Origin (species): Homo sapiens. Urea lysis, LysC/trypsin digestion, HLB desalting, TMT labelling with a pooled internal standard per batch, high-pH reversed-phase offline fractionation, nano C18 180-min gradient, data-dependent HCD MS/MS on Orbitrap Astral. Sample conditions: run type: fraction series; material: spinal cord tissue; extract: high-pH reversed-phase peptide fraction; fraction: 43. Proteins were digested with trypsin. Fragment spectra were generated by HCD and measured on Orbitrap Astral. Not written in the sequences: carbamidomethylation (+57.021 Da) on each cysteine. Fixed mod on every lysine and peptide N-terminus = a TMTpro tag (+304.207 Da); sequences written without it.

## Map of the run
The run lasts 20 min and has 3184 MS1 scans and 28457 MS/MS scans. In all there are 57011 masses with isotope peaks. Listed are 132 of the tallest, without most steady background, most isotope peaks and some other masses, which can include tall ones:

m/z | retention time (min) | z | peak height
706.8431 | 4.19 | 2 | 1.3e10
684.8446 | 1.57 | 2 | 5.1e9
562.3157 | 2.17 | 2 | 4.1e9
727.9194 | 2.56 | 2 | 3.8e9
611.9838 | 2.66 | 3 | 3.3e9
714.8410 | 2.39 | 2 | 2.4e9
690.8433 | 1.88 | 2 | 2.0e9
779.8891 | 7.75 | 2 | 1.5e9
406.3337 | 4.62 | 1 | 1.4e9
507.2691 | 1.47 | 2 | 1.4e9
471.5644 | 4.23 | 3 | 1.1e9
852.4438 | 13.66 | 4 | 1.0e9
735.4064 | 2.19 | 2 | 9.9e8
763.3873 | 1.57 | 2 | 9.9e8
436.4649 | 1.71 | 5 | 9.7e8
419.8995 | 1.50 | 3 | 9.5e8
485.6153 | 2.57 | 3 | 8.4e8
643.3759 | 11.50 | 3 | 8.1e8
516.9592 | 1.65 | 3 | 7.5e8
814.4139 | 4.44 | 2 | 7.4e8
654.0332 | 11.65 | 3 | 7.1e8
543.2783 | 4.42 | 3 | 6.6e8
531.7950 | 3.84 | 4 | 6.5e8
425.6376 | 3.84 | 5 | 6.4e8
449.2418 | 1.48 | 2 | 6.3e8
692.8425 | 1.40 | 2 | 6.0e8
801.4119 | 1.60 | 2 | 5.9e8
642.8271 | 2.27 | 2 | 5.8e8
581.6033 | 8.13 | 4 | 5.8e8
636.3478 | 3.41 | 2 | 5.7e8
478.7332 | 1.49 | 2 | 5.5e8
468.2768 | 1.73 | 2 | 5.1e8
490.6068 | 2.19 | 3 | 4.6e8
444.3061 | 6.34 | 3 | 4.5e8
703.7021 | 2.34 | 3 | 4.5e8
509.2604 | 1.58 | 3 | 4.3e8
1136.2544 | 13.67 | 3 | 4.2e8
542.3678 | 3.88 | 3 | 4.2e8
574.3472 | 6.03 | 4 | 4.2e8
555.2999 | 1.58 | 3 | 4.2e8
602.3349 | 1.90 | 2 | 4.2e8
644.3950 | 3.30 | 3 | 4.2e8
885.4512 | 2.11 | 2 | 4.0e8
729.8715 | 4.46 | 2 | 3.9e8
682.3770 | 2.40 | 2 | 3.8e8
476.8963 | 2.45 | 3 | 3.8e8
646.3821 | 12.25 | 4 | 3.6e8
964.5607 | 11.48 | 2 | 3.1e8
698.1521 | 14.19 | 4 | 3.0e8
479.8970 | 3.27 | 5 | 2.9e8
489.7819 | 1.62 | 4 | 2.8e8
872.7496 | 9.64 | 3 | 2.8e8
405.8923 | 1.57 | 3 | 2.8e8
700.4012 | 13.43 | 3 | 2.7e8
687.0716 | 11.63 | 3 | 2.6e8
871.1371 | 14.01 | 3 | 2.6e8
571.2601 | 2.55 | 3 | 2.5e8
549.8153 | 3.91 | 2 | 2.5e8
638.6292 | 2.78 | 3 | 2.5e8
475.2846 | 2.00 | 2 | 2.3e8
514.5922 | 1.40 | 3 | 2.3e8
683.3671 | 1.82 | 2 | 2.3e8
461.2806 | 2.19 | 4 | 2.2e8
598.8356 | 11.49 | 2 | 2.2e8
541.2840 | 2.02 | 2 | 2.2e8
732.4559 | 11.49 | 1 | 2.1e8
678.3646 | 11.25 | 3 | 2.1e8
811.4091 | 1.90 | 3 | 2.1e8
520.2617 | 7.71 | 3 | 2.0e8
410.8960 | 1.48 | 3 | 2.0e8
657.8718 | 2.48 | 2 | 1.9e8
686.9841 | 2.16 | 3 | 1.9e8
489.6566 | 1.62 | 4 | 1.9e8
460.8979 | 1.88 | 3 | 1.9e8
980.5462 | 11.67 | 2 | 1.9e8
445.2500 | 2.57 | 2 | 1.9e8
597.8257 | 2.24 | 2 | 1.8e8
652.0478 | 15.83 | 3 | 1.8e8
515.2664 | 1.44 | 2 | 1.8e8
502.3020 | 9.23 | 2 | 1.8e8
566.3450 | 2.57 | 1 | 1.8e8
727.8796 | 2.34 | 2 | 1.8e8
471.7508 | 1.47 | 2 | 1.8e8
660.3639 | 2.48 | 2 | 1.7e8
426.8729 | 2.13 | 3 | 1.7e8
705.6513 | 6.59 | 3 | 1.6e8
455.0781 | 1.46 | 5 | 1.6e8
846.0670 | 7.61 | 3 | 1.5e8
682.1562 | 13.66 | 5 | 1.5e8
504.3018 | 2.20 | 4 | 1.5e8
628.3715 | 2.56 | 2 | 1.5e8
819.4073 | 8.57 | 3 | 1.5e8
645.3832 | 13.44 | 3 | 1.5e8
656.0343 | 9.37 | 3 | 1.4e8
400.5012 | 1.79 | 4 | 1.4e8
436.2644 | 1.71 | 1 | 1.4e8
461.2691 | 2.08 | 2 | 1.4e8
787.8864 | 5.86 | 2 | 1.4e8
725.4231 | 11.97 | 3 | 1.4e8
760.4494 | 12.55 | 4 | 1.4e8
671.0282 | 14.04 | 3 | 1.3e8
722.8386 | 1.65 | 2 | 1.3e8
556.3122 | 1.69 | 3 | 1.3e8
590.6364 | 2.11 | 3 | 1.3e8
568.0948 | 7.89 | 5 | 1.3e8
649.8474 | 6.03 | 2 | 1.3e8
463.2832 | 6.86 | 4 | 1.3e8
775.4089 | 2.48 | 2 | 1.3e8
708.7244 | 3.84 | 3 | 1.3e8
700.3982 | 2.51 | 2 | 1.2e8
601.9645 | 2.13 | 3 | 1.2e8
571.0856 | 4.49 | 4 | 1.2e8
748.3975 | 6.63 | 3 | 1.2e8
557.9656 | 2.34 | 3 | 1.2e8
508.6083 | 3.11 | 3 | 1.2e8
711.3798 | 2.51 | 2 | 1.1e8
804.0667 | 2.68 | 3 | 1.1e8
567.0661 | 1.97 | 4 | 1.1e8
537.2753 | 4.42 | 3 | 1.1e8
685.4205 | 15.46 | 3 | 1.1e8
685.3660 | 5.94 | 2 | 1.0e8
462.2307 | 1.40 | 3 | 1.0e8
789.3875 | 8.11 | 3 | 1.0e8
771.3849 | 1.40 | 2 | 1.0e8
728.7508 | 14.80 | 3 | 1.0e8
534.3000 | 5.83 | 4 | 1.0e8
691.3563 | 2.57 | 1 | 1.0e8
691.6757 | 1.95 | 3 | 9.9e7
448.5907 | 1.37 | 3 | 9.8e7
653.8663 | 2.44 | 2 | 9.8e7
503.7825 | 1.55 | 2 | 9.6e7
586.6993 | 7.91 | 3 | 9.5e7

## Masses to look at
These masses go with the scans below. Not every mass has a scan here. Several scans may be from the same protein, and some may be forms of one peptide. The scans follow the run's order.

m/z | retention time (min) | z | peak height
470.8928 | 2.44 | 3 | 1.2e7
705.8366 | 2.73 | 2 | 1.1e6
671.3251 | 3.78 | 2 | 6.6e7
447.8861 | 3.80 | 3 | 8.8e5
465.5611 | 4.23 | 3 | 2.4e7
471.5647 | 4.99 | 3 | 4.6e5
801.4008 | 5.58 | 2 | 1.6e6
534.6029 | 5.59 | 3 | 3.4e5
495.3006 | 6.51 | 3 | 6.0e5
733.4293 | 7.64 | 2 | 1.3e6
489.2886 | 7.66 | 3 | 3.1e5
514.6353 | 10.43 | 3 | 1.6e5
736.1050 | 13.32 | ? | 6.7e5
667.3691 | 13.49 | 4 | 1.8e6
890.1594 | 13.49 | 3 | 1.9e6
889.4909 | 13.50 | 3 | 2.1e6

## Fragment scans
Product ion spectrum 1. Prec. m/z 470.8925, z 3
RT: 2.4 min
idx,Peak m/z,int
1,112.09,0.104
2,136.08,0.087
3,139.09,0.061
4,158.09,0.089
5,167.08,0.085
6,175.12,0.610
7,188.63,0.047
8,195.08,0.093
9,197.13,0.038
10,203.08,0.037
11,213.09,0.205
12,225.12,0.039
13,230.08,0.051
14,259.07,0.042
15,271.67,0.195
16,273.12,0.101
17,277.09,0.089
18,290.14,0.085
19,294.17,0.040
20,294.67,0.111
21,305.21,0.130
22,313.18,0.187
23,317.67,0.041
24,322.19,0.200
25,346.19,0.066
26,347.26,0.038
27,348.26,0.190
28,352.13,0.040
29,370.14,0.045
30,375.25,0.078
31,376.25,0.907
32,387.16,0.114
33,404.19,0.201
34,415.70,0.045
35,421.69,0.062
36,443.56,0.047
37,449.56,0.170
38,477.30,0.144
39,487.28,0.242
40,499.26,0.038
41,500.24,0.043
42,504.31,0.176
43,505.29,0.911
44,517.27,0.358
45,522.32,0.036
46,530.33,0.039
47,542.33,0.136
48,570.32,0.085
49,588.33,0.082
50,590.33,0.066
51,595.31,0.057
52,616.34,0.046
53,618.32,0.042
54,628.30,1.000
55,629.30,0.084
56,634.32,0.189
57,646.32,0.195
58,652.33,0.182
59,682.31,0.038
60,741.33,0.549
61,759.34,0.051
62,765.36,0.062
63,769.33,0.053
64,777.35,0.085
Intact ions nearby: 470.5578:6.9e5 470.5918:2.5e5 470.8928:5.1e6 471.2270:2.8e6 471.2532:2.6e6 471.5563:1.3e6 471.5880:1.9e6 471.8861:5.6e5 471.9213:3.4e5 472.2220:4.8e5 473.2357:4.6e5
Annotation:
- y5-H2O, 628.30
- b1, 376.25
- y1, 175.12
- y4, 517.27
- b2, 487.28
- y3, 404.19
- y5, 646.32
- a1, 348.26
- b3, 634.32
- prec-CH4SO+++, 449.56
- whole tag, 305.21
- y3-NH3, 387.16
- Imm-R-NH3, 112.09
- y2-NH3, 273.12
- y1-NH3, 158.09
- b3-CH4SO, 570.32
- y6, 777.35
- y2, 290.14
- b4, 765.36
- int. ND, 230.08
- y6-H2O, 759.34
- y4-NH3, 500.24
- int. E[Dehydrated]M[Oxidation], 259.07
- y4-H2O, 499.26
Suggested sequence: AE[Dehydrated]M[Oxidation]MELNDR
Est. probability: 90%
From: Glial fibrillary acidic protein (GFAP, P14136)

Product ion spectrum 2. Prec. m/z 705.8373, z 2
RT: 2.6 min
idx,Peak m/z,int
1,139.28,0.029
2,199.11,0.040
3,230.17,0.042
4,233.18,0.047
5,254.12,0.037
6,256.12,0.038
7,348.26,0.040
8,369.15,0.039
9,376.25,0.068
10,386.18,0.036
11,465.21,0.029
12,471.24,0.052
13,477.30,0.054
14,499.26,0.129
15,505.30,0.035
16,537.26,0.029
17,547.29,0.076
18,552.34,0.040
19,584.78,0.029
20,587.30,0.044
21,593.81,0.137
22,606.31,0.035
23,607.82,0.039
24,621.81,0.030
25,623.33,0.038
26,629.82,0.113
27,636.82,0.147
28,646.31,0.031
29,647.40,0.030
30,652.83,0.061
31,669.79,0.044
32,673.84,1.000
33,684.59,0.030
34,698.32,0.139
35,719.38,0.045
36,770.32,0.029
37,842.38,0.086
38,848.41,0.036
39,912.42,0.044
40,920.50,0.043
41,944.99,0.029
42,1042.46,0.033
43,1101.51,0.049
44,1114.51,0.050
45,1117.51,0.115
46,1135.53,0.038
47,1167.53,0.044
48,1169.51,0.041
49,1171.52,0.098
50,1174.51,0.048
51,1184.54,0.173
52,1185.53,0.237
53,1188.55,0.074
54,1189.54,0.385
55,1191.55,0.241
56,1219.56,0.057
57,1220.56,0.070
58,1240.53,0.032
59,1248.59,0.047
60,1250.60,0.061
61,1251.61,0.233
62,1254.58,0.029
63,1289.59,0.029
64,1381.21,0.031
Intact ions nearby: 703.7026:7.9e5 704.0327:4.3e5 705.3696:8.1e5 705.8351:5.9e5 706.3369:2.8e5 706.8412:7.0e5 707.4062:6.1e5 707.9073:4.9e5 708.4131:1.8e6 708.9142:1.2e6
Annotation: nothing assigned
Suggested sequence: unassigned

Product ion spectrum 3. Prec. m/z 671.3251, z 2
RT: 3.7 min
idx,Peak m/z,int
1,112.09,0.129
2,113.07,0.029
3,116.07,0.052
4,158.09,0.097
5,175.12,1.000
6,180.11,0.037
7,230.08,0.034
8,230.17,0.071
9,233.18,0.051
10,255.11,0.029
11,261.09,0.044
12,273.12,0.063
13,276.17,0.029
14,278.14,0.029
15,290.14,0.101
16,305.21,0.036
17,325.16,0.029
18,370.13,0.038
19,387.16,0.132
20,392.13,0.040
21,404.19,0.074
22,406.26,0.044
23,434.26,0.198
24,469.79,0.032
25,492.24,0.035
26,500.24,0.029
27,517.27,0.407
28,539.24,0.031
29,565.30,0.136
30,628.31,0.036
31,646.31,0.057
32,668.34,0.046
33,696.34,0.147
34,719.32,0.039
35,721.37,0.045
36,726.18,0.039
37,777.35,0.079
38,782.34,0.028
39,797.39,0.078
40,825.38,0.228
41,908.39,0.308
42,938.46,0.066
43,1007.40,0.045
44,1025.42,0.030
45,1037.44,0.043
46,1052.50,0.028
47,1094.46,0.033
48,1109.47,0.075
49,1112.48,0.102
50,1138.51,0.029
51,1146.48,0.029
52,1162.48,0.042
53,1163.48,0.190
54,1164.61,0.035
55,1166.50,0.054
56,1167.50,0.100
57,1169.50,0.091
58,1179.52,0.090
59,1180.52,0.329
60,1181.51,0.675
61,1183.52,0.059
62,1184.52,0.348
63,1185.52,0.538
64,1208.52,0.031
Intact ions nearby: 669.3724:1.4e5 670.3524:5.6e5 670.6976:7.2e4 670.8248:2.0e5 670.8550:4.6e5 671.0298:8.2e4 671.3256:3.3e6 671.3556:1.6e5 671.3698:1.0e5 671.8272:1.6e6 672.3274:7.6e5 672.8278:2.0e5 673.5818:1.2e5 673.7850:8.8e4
Relative to scan 1, this peptide measures about 69.02 Da lighter. Recurring here: that scan's y1, y2, y3, y4, y5 and y6. Shifted by that mass: scan 1's b3 to 565.30 (b2 here), b4 to 696.34 (b3 here).
Annotation:
- y1, 175.12
- y4, 517.27
- y7, 908.39
- b4, 825.38
- b1, 434.26
- b3, 696.34
- b2, 565.30
- y3-NH3, 387.16
- Imm-R-NH3, 112.09
- y2, 290.14
- y1-NH3, 158.09
- y6, 777.35
- y3, 404.19
- b5, 938.46
- y2-NH3, 273.12
- y5, 646.31
- a3, 668.34
- int. ME, 261.09
- a1, 406.26
- int. MME, 392.13
- y5-H2O, 628.31
- whole tag, 305.21
- int. ND, 230.08
- y4-NH3, 500.24
- b6, 1052.50
Suggested sequence: EMMELNDR
Est. probability: 99%
From: Glial fibrillary acidic protein (GFAP, P14136)

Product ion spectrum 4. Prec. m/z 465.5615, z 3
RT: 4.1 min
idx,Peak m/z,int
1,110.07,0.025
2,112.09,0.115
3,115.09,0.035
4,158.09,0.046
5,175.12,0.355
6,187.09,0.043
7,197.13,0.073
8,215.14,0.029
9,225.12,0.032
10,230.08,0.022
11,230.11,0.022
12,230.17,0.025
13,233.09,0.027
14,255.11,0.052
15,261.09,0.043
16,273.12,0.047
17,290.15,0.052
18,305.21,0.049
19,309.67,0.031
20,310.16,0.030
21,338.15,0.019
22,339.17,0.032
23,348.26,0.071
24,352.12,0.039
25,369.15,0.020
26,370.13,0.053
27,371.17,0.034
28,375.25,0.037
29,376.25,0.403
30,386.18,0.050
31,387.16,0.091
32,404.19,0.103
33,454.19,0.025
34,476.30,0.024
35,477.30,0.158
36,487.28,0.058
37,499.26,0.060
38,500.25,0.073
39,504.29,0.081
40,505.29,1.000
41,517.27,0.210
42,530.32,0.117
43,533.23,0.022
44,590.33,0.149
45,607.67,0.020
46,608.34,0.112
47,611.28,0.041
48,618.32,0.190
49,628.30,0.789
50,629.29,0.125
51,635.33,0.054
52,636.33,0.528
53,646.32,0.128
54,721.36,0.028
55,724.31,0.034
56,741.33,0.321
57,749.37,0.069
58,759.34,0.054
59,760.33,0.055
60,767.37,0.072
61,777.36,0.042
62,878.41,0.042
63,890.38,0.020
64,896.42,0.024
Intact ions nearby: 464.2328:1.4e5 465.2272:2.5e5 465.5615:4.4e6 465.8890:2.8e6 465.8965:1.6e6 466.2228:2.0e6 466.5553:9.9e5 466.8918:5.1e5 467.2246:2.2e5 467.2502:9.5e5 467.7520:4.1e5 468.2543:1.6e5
Annotation:
- y5-H2O, 628.30
- b1, 376.25
- y1, 175.12
- y4, 517.27
- b3, 618.32
- a3, 590.33
- y5, 646.32
- y5-NH3, 629.29
- Imm-R-NH3, 112.09
- y3, 404.19
- y3-NH3, 387.16
- y4-NH3, 500.25
- a1, 348.26
- b4, 749.37
- y4-H2O, 499.26
- b2, 487.28
- y6-NH3, 760.33
- y6-H2O, 759.34
- y2, 290.15
- y3-H2O, 386.18
- whole tag, 305.21
- y2-NH3, 273.12
- y1-NH3, 158.09
- int. ME, 261.09
- y6, 777.36
- b5, 878.41
- a4, 721.36
- int. ME-CO, 233.09
- int. ND, 230.08
- y7-H2O, 890.38
Suggested sequence: AE[Dehydrated]MMELNDR
Est. probability: 35%
Runners-up: AEMME[Dehydrated]LNDR, probability 30%; other, probability 35%
The fragments leave the site open.
From: Glial fibrillary acidic protein (GFAP, P14136), if the peptide is right

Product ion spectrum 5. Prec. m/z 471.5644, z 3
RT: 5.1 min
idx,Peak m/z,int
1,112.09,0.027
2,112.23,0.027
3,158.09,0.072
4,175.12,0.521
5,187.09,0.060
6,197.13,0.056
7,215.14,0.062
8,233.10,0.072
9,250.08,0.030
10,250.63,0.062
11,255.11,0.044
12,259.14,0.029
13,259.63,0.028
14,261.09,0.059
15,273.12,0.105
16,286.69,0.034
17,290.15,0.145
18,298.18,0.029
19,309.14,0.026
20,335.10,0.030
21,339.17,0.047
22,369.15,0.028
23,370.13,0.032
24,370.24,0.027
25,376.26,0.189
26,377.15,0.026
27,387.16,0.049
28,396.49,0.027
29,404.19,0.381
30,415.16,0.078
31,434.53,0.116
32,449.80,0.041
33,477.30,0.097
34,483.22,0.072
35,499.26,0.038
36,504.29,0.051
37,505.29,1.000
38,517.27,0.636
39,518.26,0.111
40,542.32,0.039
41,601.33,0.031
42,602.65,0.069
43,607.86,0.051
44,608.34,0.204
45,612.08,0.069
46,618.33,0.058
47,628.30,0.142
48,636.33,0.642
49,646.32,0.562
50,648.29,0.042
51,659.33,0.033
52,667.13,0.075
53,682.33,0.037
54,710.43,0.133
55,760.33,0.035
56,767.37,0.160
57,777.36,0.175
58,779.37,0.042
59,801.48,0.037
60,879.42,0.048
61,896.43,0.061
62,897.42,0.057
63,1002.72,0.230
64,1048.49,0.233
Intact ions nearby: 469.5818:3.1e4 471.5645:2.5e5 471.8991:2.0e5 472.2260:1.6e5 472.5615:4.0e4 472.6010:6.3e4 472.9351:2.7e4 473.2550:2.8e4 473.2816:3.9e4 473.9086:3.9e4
Against scan 3, this peptide measures about 71.04 Da heavier. Recurring here: that scan's y1, y2, y3, y4, y5 and y6. Shifted by that mass: that scan's b1 to 505.29 (b2 here), b2 to 636.33 (b3 here), b3 to 767.37 (b4 here), b4 to 896.43 (b5 here).
Annotation:
- b2, 505.29
- b3, 636.33
- y4, 517.27
- y5, 646.32
- y1, 175.12
- y3, 404.19
- a3, 608.34
- b1, 376.26
- y6, 777.36
- b4, 767.37
- y2, 290.15
- y5-H2O, 628.30
- y2-NH3, 273.12
- a2, 477.30
- y1-NH3, 158.09
- y4-NH3++, 250.63
- b5, 896.43
- int. EM, 261.09
- b3-H2O, 618.33
- y3-NH3, 387.16
- y4-H2O, 499.26
- y6-NH3, 760.33
- y4++, 259.14
- Imm-R-NH3, 112.09
Suggested sequence: AEMMELNDR
Est. probability: 99%
From: Glial fibrillary acidic protein (GFAP, P14136)

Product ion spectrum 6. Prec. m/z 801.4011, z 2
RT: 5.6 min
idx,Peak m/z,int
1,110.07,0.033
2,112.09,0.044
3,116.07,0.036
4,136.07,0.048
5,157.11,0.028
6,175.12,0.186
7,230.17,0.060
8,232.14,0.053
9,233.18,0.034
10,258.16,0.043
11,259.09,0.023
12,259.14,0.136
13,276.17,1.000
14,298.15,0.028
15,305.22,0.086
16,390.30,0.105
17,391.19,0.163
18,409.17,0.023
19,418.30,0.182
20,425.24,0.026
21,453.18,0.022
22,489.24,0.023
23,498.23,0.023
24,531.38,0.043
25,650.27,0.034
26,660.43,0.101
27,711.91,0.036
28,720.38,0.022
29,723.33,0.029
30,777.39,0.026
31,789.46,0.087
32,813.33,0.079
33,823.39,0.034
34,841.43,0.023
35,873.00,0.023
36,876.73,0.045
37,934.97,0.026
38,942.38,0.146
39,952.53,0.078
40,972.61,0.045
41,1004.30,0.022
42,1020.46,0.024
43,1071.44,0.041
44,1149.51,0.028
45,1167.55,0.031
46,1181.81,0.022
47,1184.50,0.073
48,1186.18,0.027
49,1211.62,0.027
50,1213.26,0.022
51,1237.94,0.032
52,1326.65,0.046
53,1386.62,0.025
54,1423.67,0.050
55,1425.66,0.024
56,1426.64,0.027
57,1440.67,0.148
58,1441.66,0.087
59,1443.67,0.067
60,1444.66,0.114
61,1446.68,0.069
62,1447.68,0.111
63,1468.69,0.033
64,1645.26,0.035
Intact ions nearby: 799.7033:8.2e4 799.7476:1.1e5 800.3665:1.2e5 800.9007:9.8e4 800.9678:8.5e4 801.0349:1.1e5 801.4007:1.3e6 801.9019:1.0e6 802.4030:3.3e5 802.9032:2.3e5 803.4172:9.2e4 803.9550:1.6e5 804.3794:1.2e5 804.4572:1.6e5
Annotation:
- y2, 276.17
- y1, 175.12
- b1, 418.30
- y3, 391.19
- y8, 942.38
- y2-NH3, 259.14
- a1, 390.30
- b3, 660.43
- b4, 789.46
- whole tag, 305.22
- y7, 813.33
- b5, 952.53
- y10, 1184.50
- Imm-Y, 136.07
- b9, 1326.65
- Imm-R-NH3, 112.09
- b2, 531.38
- y2-H2O, 258.16
- y6, 650.27
- y1-H2O, 157.11
- b8, 1211.62
- int. EE, 259.09
Suggested sequence: LLEEYGSDDTR
Est. probability: 99%
From: Utrophin (UTRN, P46939)

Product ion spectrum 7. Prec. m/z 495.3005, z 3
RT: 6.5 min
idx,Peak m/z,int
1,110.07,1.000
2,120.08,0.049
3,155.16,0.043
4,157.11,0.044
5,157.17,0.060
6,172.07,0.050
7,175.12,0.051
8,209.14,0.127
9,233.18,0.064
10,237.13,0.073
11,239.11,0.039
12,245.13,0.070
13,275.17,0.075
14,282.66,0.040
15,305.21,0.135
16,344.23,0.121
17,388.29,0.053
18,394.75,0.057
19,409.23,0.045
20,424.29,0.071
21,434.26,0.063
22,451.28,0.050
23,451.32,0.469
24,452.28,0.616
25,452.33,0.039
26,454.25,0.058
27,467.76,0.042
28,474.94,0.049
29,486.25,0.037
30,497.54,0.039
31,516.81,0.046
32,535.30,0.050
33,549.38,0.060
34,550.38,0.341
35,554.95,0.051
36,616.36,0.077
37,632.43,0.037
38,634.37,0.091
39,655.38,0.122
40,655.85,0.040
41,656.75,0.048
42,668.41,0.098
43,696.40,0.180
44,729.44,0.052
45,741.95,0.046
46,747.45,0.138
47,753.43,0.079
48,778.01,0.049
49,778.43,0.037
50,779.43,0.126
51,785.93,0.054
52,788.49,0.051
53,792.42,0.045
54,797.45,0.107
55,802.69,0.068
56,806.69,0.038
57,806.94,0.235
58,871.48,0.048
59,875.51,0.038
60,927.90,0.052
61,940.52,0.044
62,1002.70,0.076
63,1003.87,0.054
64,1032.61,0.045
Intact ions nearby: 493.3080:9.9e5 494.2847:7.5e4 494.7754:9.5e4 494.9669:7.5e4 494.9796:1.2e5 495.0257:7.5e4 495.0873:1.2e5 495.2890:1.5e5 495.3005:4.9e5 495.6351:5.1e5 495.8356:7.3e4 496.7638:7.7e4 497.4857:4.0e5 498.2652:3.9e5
Annotation:
- Imm-H, 110.07
- b1, 452.28
- y1, 451.32
- y2, 550.38
- b3, 696.40
- whole tag, 305.21
- int. HV-CO, 209.14
- b4-H2O, 779.43
- y3++, 344.23
- b4, 797.45
- a3, 668.41
- int. HV, 237.13
- a1, 424.29
- int. PF, 245.13
- y4++, 394.75
- y4, 788.49
- Imm-F, 120.08
- y6++, 516.81
- y6, 1032.61
- b5++, 467.76
- int. TH, 239.11
Suggested sequence: FPFTHVK
Est. probability: 95%
From: Crk-like protein (CRKL, P46109)

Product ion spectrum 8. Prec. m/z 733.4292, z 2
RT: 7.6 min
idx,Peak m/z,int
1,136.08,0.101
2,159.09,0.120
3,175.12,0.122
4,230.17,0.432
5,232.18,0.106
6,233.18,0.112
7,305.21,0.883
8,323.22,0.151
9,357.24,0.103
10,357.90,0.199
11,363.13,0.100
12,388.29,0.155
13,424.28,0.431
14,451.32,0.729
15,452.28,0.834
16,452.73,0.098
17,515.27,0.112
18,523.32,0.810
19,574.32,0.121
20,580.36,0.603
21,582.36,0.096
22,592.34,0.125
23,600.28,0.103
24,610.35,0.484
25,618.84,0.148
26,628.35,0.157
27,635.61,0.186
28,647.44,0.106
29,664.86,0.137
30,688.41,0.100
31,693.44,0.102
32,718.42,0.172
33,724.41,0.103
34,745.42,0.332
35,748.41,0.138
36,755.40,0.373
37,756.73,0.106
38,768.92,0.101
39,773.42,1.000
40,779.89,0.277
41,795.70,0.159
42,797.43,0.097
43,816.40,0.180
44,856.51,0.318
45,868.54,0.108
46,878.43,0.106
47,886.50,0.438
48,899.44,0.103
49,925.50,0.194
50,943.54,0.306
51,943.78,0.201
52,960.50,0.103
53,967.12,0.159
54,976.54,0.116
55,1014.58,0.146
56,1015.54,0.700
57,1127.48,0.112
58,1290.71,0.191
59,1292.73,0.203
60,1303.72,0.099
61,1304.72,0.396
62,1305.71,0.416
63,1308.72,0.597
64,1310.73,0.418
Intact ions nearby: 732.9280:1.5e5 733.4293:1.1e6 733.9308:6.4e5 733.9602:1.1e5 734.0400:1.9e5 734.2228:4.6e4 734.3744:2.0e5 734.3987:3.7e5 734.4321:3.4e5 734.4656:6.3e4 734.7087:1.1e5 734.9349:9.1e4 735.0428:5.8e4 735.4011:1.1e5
Annotation:
- b4, 773.42
- whole tag, 305.21
- b1, 452.28
- b2, 523.32
- y1, 451.32
- b6, 1015.54
- y2, 580.36
- b3, 610.35
- b5, 886.50
- a1, 424.28
- b4-H2O, 755.40
- a4, 745.42
- y4, 856.51
- y5, 943.54
- y6, 1014.58
- b3-H2O, 592.34
- y3, 693.44
- Imm-Y, 136.08
- a3, 582.36
Suggested sequence: FASYIEK
Est. probability: 99%
From: Glial fibrillary acidic protein (GFAP, P14136)

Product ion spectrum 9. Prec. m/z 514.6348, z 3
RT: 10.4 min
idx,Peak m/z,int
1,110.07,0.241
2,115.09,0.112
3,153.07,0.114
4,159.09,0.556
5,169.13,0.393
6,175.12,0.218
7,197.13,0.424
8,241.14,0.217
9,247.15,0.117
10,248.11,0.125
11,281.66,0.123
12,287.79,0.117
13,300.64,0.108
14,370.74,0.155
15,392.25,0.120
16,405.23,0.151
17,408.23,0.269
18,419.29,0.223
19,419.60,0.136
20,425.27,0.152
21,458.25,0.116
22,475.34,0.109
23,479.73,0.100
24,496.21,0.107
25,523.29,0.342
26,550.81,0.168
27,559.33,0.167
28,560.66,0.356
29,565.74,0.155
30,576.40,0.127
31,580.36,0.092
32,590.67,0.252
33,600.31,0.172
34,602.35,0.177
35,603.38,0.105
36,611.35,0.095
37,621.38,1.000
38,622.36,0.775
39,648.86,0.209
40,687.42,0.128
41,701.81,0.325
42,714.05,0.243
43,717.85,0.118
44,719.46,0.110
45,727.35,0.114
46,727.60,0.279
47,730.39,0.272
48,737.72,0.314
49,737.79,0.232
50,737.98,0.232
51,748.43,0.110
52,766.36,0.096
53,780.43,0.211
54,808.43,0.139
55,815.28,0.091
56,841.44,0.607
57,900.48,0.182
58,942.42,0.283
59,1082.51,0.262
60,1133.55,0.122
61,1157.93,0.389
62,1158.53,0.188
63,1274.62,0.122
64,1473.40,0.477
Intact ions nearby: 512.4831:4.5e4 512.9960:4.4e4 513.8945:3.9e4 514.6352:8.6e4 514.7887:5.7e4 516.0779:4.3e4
Annotation:
- y5, 621.38
- b3, 622.36
- Imm-W, 159.09
- b2, 523.29
- y3-NH3, 408.23
- Imm-H, 110.07
- y1, 175.12
- a4, 780.43
- y3, 425.27
- b4, 808.43
- b1, 392.25
Suggested sequence: SMVWLPVLHR
Est. probability: 99%
From: Utrophin (UTRN, P46939) (or a close relative)

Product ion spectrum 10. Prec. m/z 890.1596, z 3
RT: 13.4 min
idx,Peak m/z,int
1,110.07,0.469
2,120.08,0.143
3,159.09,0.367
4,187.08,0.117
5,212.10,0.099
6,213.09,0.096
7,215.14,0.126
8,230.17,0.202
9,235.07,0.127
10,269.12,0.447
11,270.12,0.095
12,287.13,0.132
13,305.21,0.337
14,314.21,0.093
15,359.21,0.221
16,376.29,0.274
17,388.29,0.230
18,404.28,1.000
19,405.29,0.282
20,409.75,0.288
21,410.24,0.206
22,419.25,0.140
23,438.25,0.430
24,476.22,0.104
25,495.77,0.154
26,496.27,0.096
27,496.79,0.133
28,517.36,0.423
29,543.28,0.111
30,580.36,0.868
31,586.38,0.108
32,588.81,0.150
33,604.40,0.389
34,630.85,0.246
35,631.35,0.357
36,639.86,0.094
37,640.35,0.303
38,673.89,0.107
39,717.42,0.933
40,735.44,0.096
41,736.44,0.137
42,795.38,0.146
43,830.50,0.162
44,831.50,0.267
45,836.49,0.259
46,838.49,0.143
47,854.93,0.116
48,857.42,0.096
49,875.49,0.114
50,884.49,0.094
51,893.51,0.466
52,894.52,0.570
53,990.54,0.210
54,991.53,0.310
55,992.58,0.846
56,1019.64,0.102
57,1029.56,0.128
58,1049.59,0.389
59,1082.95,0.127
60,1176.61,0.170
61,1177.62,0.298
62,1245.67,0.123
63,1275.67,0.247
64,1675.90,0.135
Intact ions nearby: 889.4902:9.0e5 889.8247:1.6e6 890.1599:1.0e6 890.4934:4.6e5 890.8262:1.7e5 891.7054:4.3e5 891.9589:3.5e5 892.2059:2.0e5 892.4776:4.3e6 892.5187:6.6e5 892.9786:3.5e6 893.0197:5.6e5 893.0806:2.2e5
Annotation:
- b1, 404.28
- y3, 717.42
- y2, 580.36
- b7, 992.58
- b6 isotope, 894.52
- Imm-H, 110.07
- b6, 893.51
- int. GQT-H2O, 269.12
- b2, 517.36
- b3, 604.40
- b8, 1049.59
- Imm-W, 159.09
- whole tag, 305.21
- y6 isotope, 1177.62
- a1, 376.29
- y4 isotope, 831.50
- b5, 836.49
- y7, 1275.67
- y3++, 359.21
- y5, 990.54
- y6, 1176.61
- y4, 830.50
- y5++, 495.77
- y6++, 588.81
- b4 isotope, 736.44
- int. GQT, 287.13
- int. TL, 215.14
- b6-H2O, 875.49
- b3-H2O, 586.38
- b4, 735.44
- int. TLV, 314.21
Suggested sequence: VLSMTGVGQTLVWCLHKE picked at isotope +2
Est. probability: 99%
From: GTP cyclohydrolase 1 feedback regulatory protein (GCHFR, P30047)

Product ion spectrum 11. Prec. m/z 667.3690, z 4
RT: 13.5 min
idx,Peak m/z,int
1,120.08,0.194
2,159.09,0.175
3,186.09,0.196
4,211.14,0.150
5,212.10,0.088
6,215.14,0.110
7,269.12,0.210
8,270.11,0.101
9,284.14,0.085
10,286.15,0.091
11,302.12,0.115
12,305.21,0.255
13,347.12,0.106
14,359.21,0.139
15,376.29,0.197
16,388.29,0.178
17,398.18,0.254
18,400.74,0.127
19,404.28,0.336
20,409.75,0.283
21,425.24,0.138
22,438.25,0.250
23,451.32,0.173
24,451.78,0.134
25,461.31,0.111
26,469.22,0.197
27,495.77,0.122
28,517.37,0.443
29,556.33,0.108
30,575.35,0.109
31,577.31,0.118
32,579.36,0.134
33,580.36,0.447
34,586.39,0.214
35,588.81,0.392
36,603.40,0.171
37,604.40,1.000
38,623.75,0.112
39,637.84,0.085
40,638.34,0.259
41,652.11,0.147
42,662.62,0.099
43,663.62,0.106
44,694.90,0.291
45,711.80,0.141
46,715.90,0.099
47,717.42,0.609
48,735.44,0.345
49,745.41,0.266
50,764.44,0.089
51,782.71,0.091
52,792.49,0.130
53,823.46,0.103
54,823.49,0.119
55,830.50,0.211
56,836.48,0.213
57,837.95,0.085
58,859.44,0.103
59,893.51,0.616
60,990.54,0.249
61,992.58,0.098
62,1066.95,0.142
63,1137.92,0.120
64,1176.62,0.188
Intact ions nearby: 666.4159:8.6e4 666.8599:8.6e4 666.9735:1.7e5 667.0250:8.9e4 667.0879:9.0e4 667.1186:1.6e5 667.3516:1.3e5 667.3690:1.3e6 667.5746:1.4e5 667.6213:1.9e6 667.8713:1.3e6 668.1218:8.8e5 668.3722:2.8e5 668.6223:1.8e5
Annotation:
- b3, 604.40
- b6, 893.51
- y3, 717.42
- y2, 580.36
- b2, 517.37
- y6++, 588.81
- b4, 735.44
- b1, 404.28
- y8++, 694.90
- y9++, 745.41
- y7++, 638.34
- whole tag, 305.21
- y5, 990.54
- b3-H2O, 586.39
- b5, 836.48
- y4, 830.50
- a1, 376.29
- int. GQ, 186.09
- y6, 1176.62
- Imm-W, 159.09
- y3++, 359.21
- y5++, 495.77
- int. TL, 215.14
- int. WC, 347.12
- b7, 992.58
- int. VW, 286.15
- y11++, 837.95
Suggested sequence: VLSMTGVGQTLVWCLHKE
Est. probability: 99%
From: GTP cyclohydrolase 1 feedback regulatory protein (GCHFR, P30047)

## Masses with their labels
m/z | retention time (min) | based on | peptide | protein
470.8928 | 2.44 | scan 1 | AE[Dehydrated]M[Oxidation]MELNDR | GFAP
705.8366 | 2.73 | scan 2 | unknown | -
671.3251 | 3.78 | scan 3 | EMMELNDR | GFAP
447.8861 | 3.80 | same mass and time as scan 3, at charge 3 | EMMELNDR | GFAP
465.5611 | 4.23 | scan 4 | AE[Dehydrated]MMELNDR (only a guess) | GFAP, if the peptide is right
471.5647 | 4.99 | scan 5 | AEMMELNDR | GFAP
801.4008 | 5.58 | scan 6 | LLEEYGSDDTR | UTRN
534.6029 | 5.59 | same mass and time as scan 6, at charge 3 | LLEEYGSDDTR | UTRN
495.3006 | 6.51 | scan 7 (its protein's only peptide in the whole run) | FPFTHVK | CRKL (rests on one peptide)
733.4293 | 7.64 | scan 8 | FASYIEK | GFAP
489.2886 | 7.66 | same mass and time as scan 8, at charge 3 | FASYIEK | GFAP
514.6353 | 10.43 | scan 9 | SMVWLPVLHR | UTRN (or a close relative)
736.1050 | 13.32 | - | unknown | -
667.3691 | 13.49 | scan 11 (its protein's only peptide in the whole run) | VLSMTGVGQTLVWCLHKE | GCHFR (rests on one peptide)
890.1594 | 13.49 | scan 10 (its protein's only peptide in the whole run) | VLSMTGVGQTLVWCLHKE picked at isotope +2 | GCHFR (rests on one peptide)
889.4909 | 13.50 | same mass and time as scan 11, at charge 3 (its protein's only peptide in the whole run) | VLSMTGVGQTLVWCLHKE | GCHFR (rests on one peptide)

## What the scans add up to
- Scans 1, 3, 5 and 8: 3 peptides of Glial fibrillary acidic protein (GFAP, P14136). These scans cover residues 71-86 of its 432 residues. Scan 4 may belong here too.
- Scans 6 and 9: 2 peptides of Utrophin (UTRN, P46939). These scans cover residues 2401-2411 and 3048-3057 of its 3433 residues. 1 of the peptides could also come from a close relative.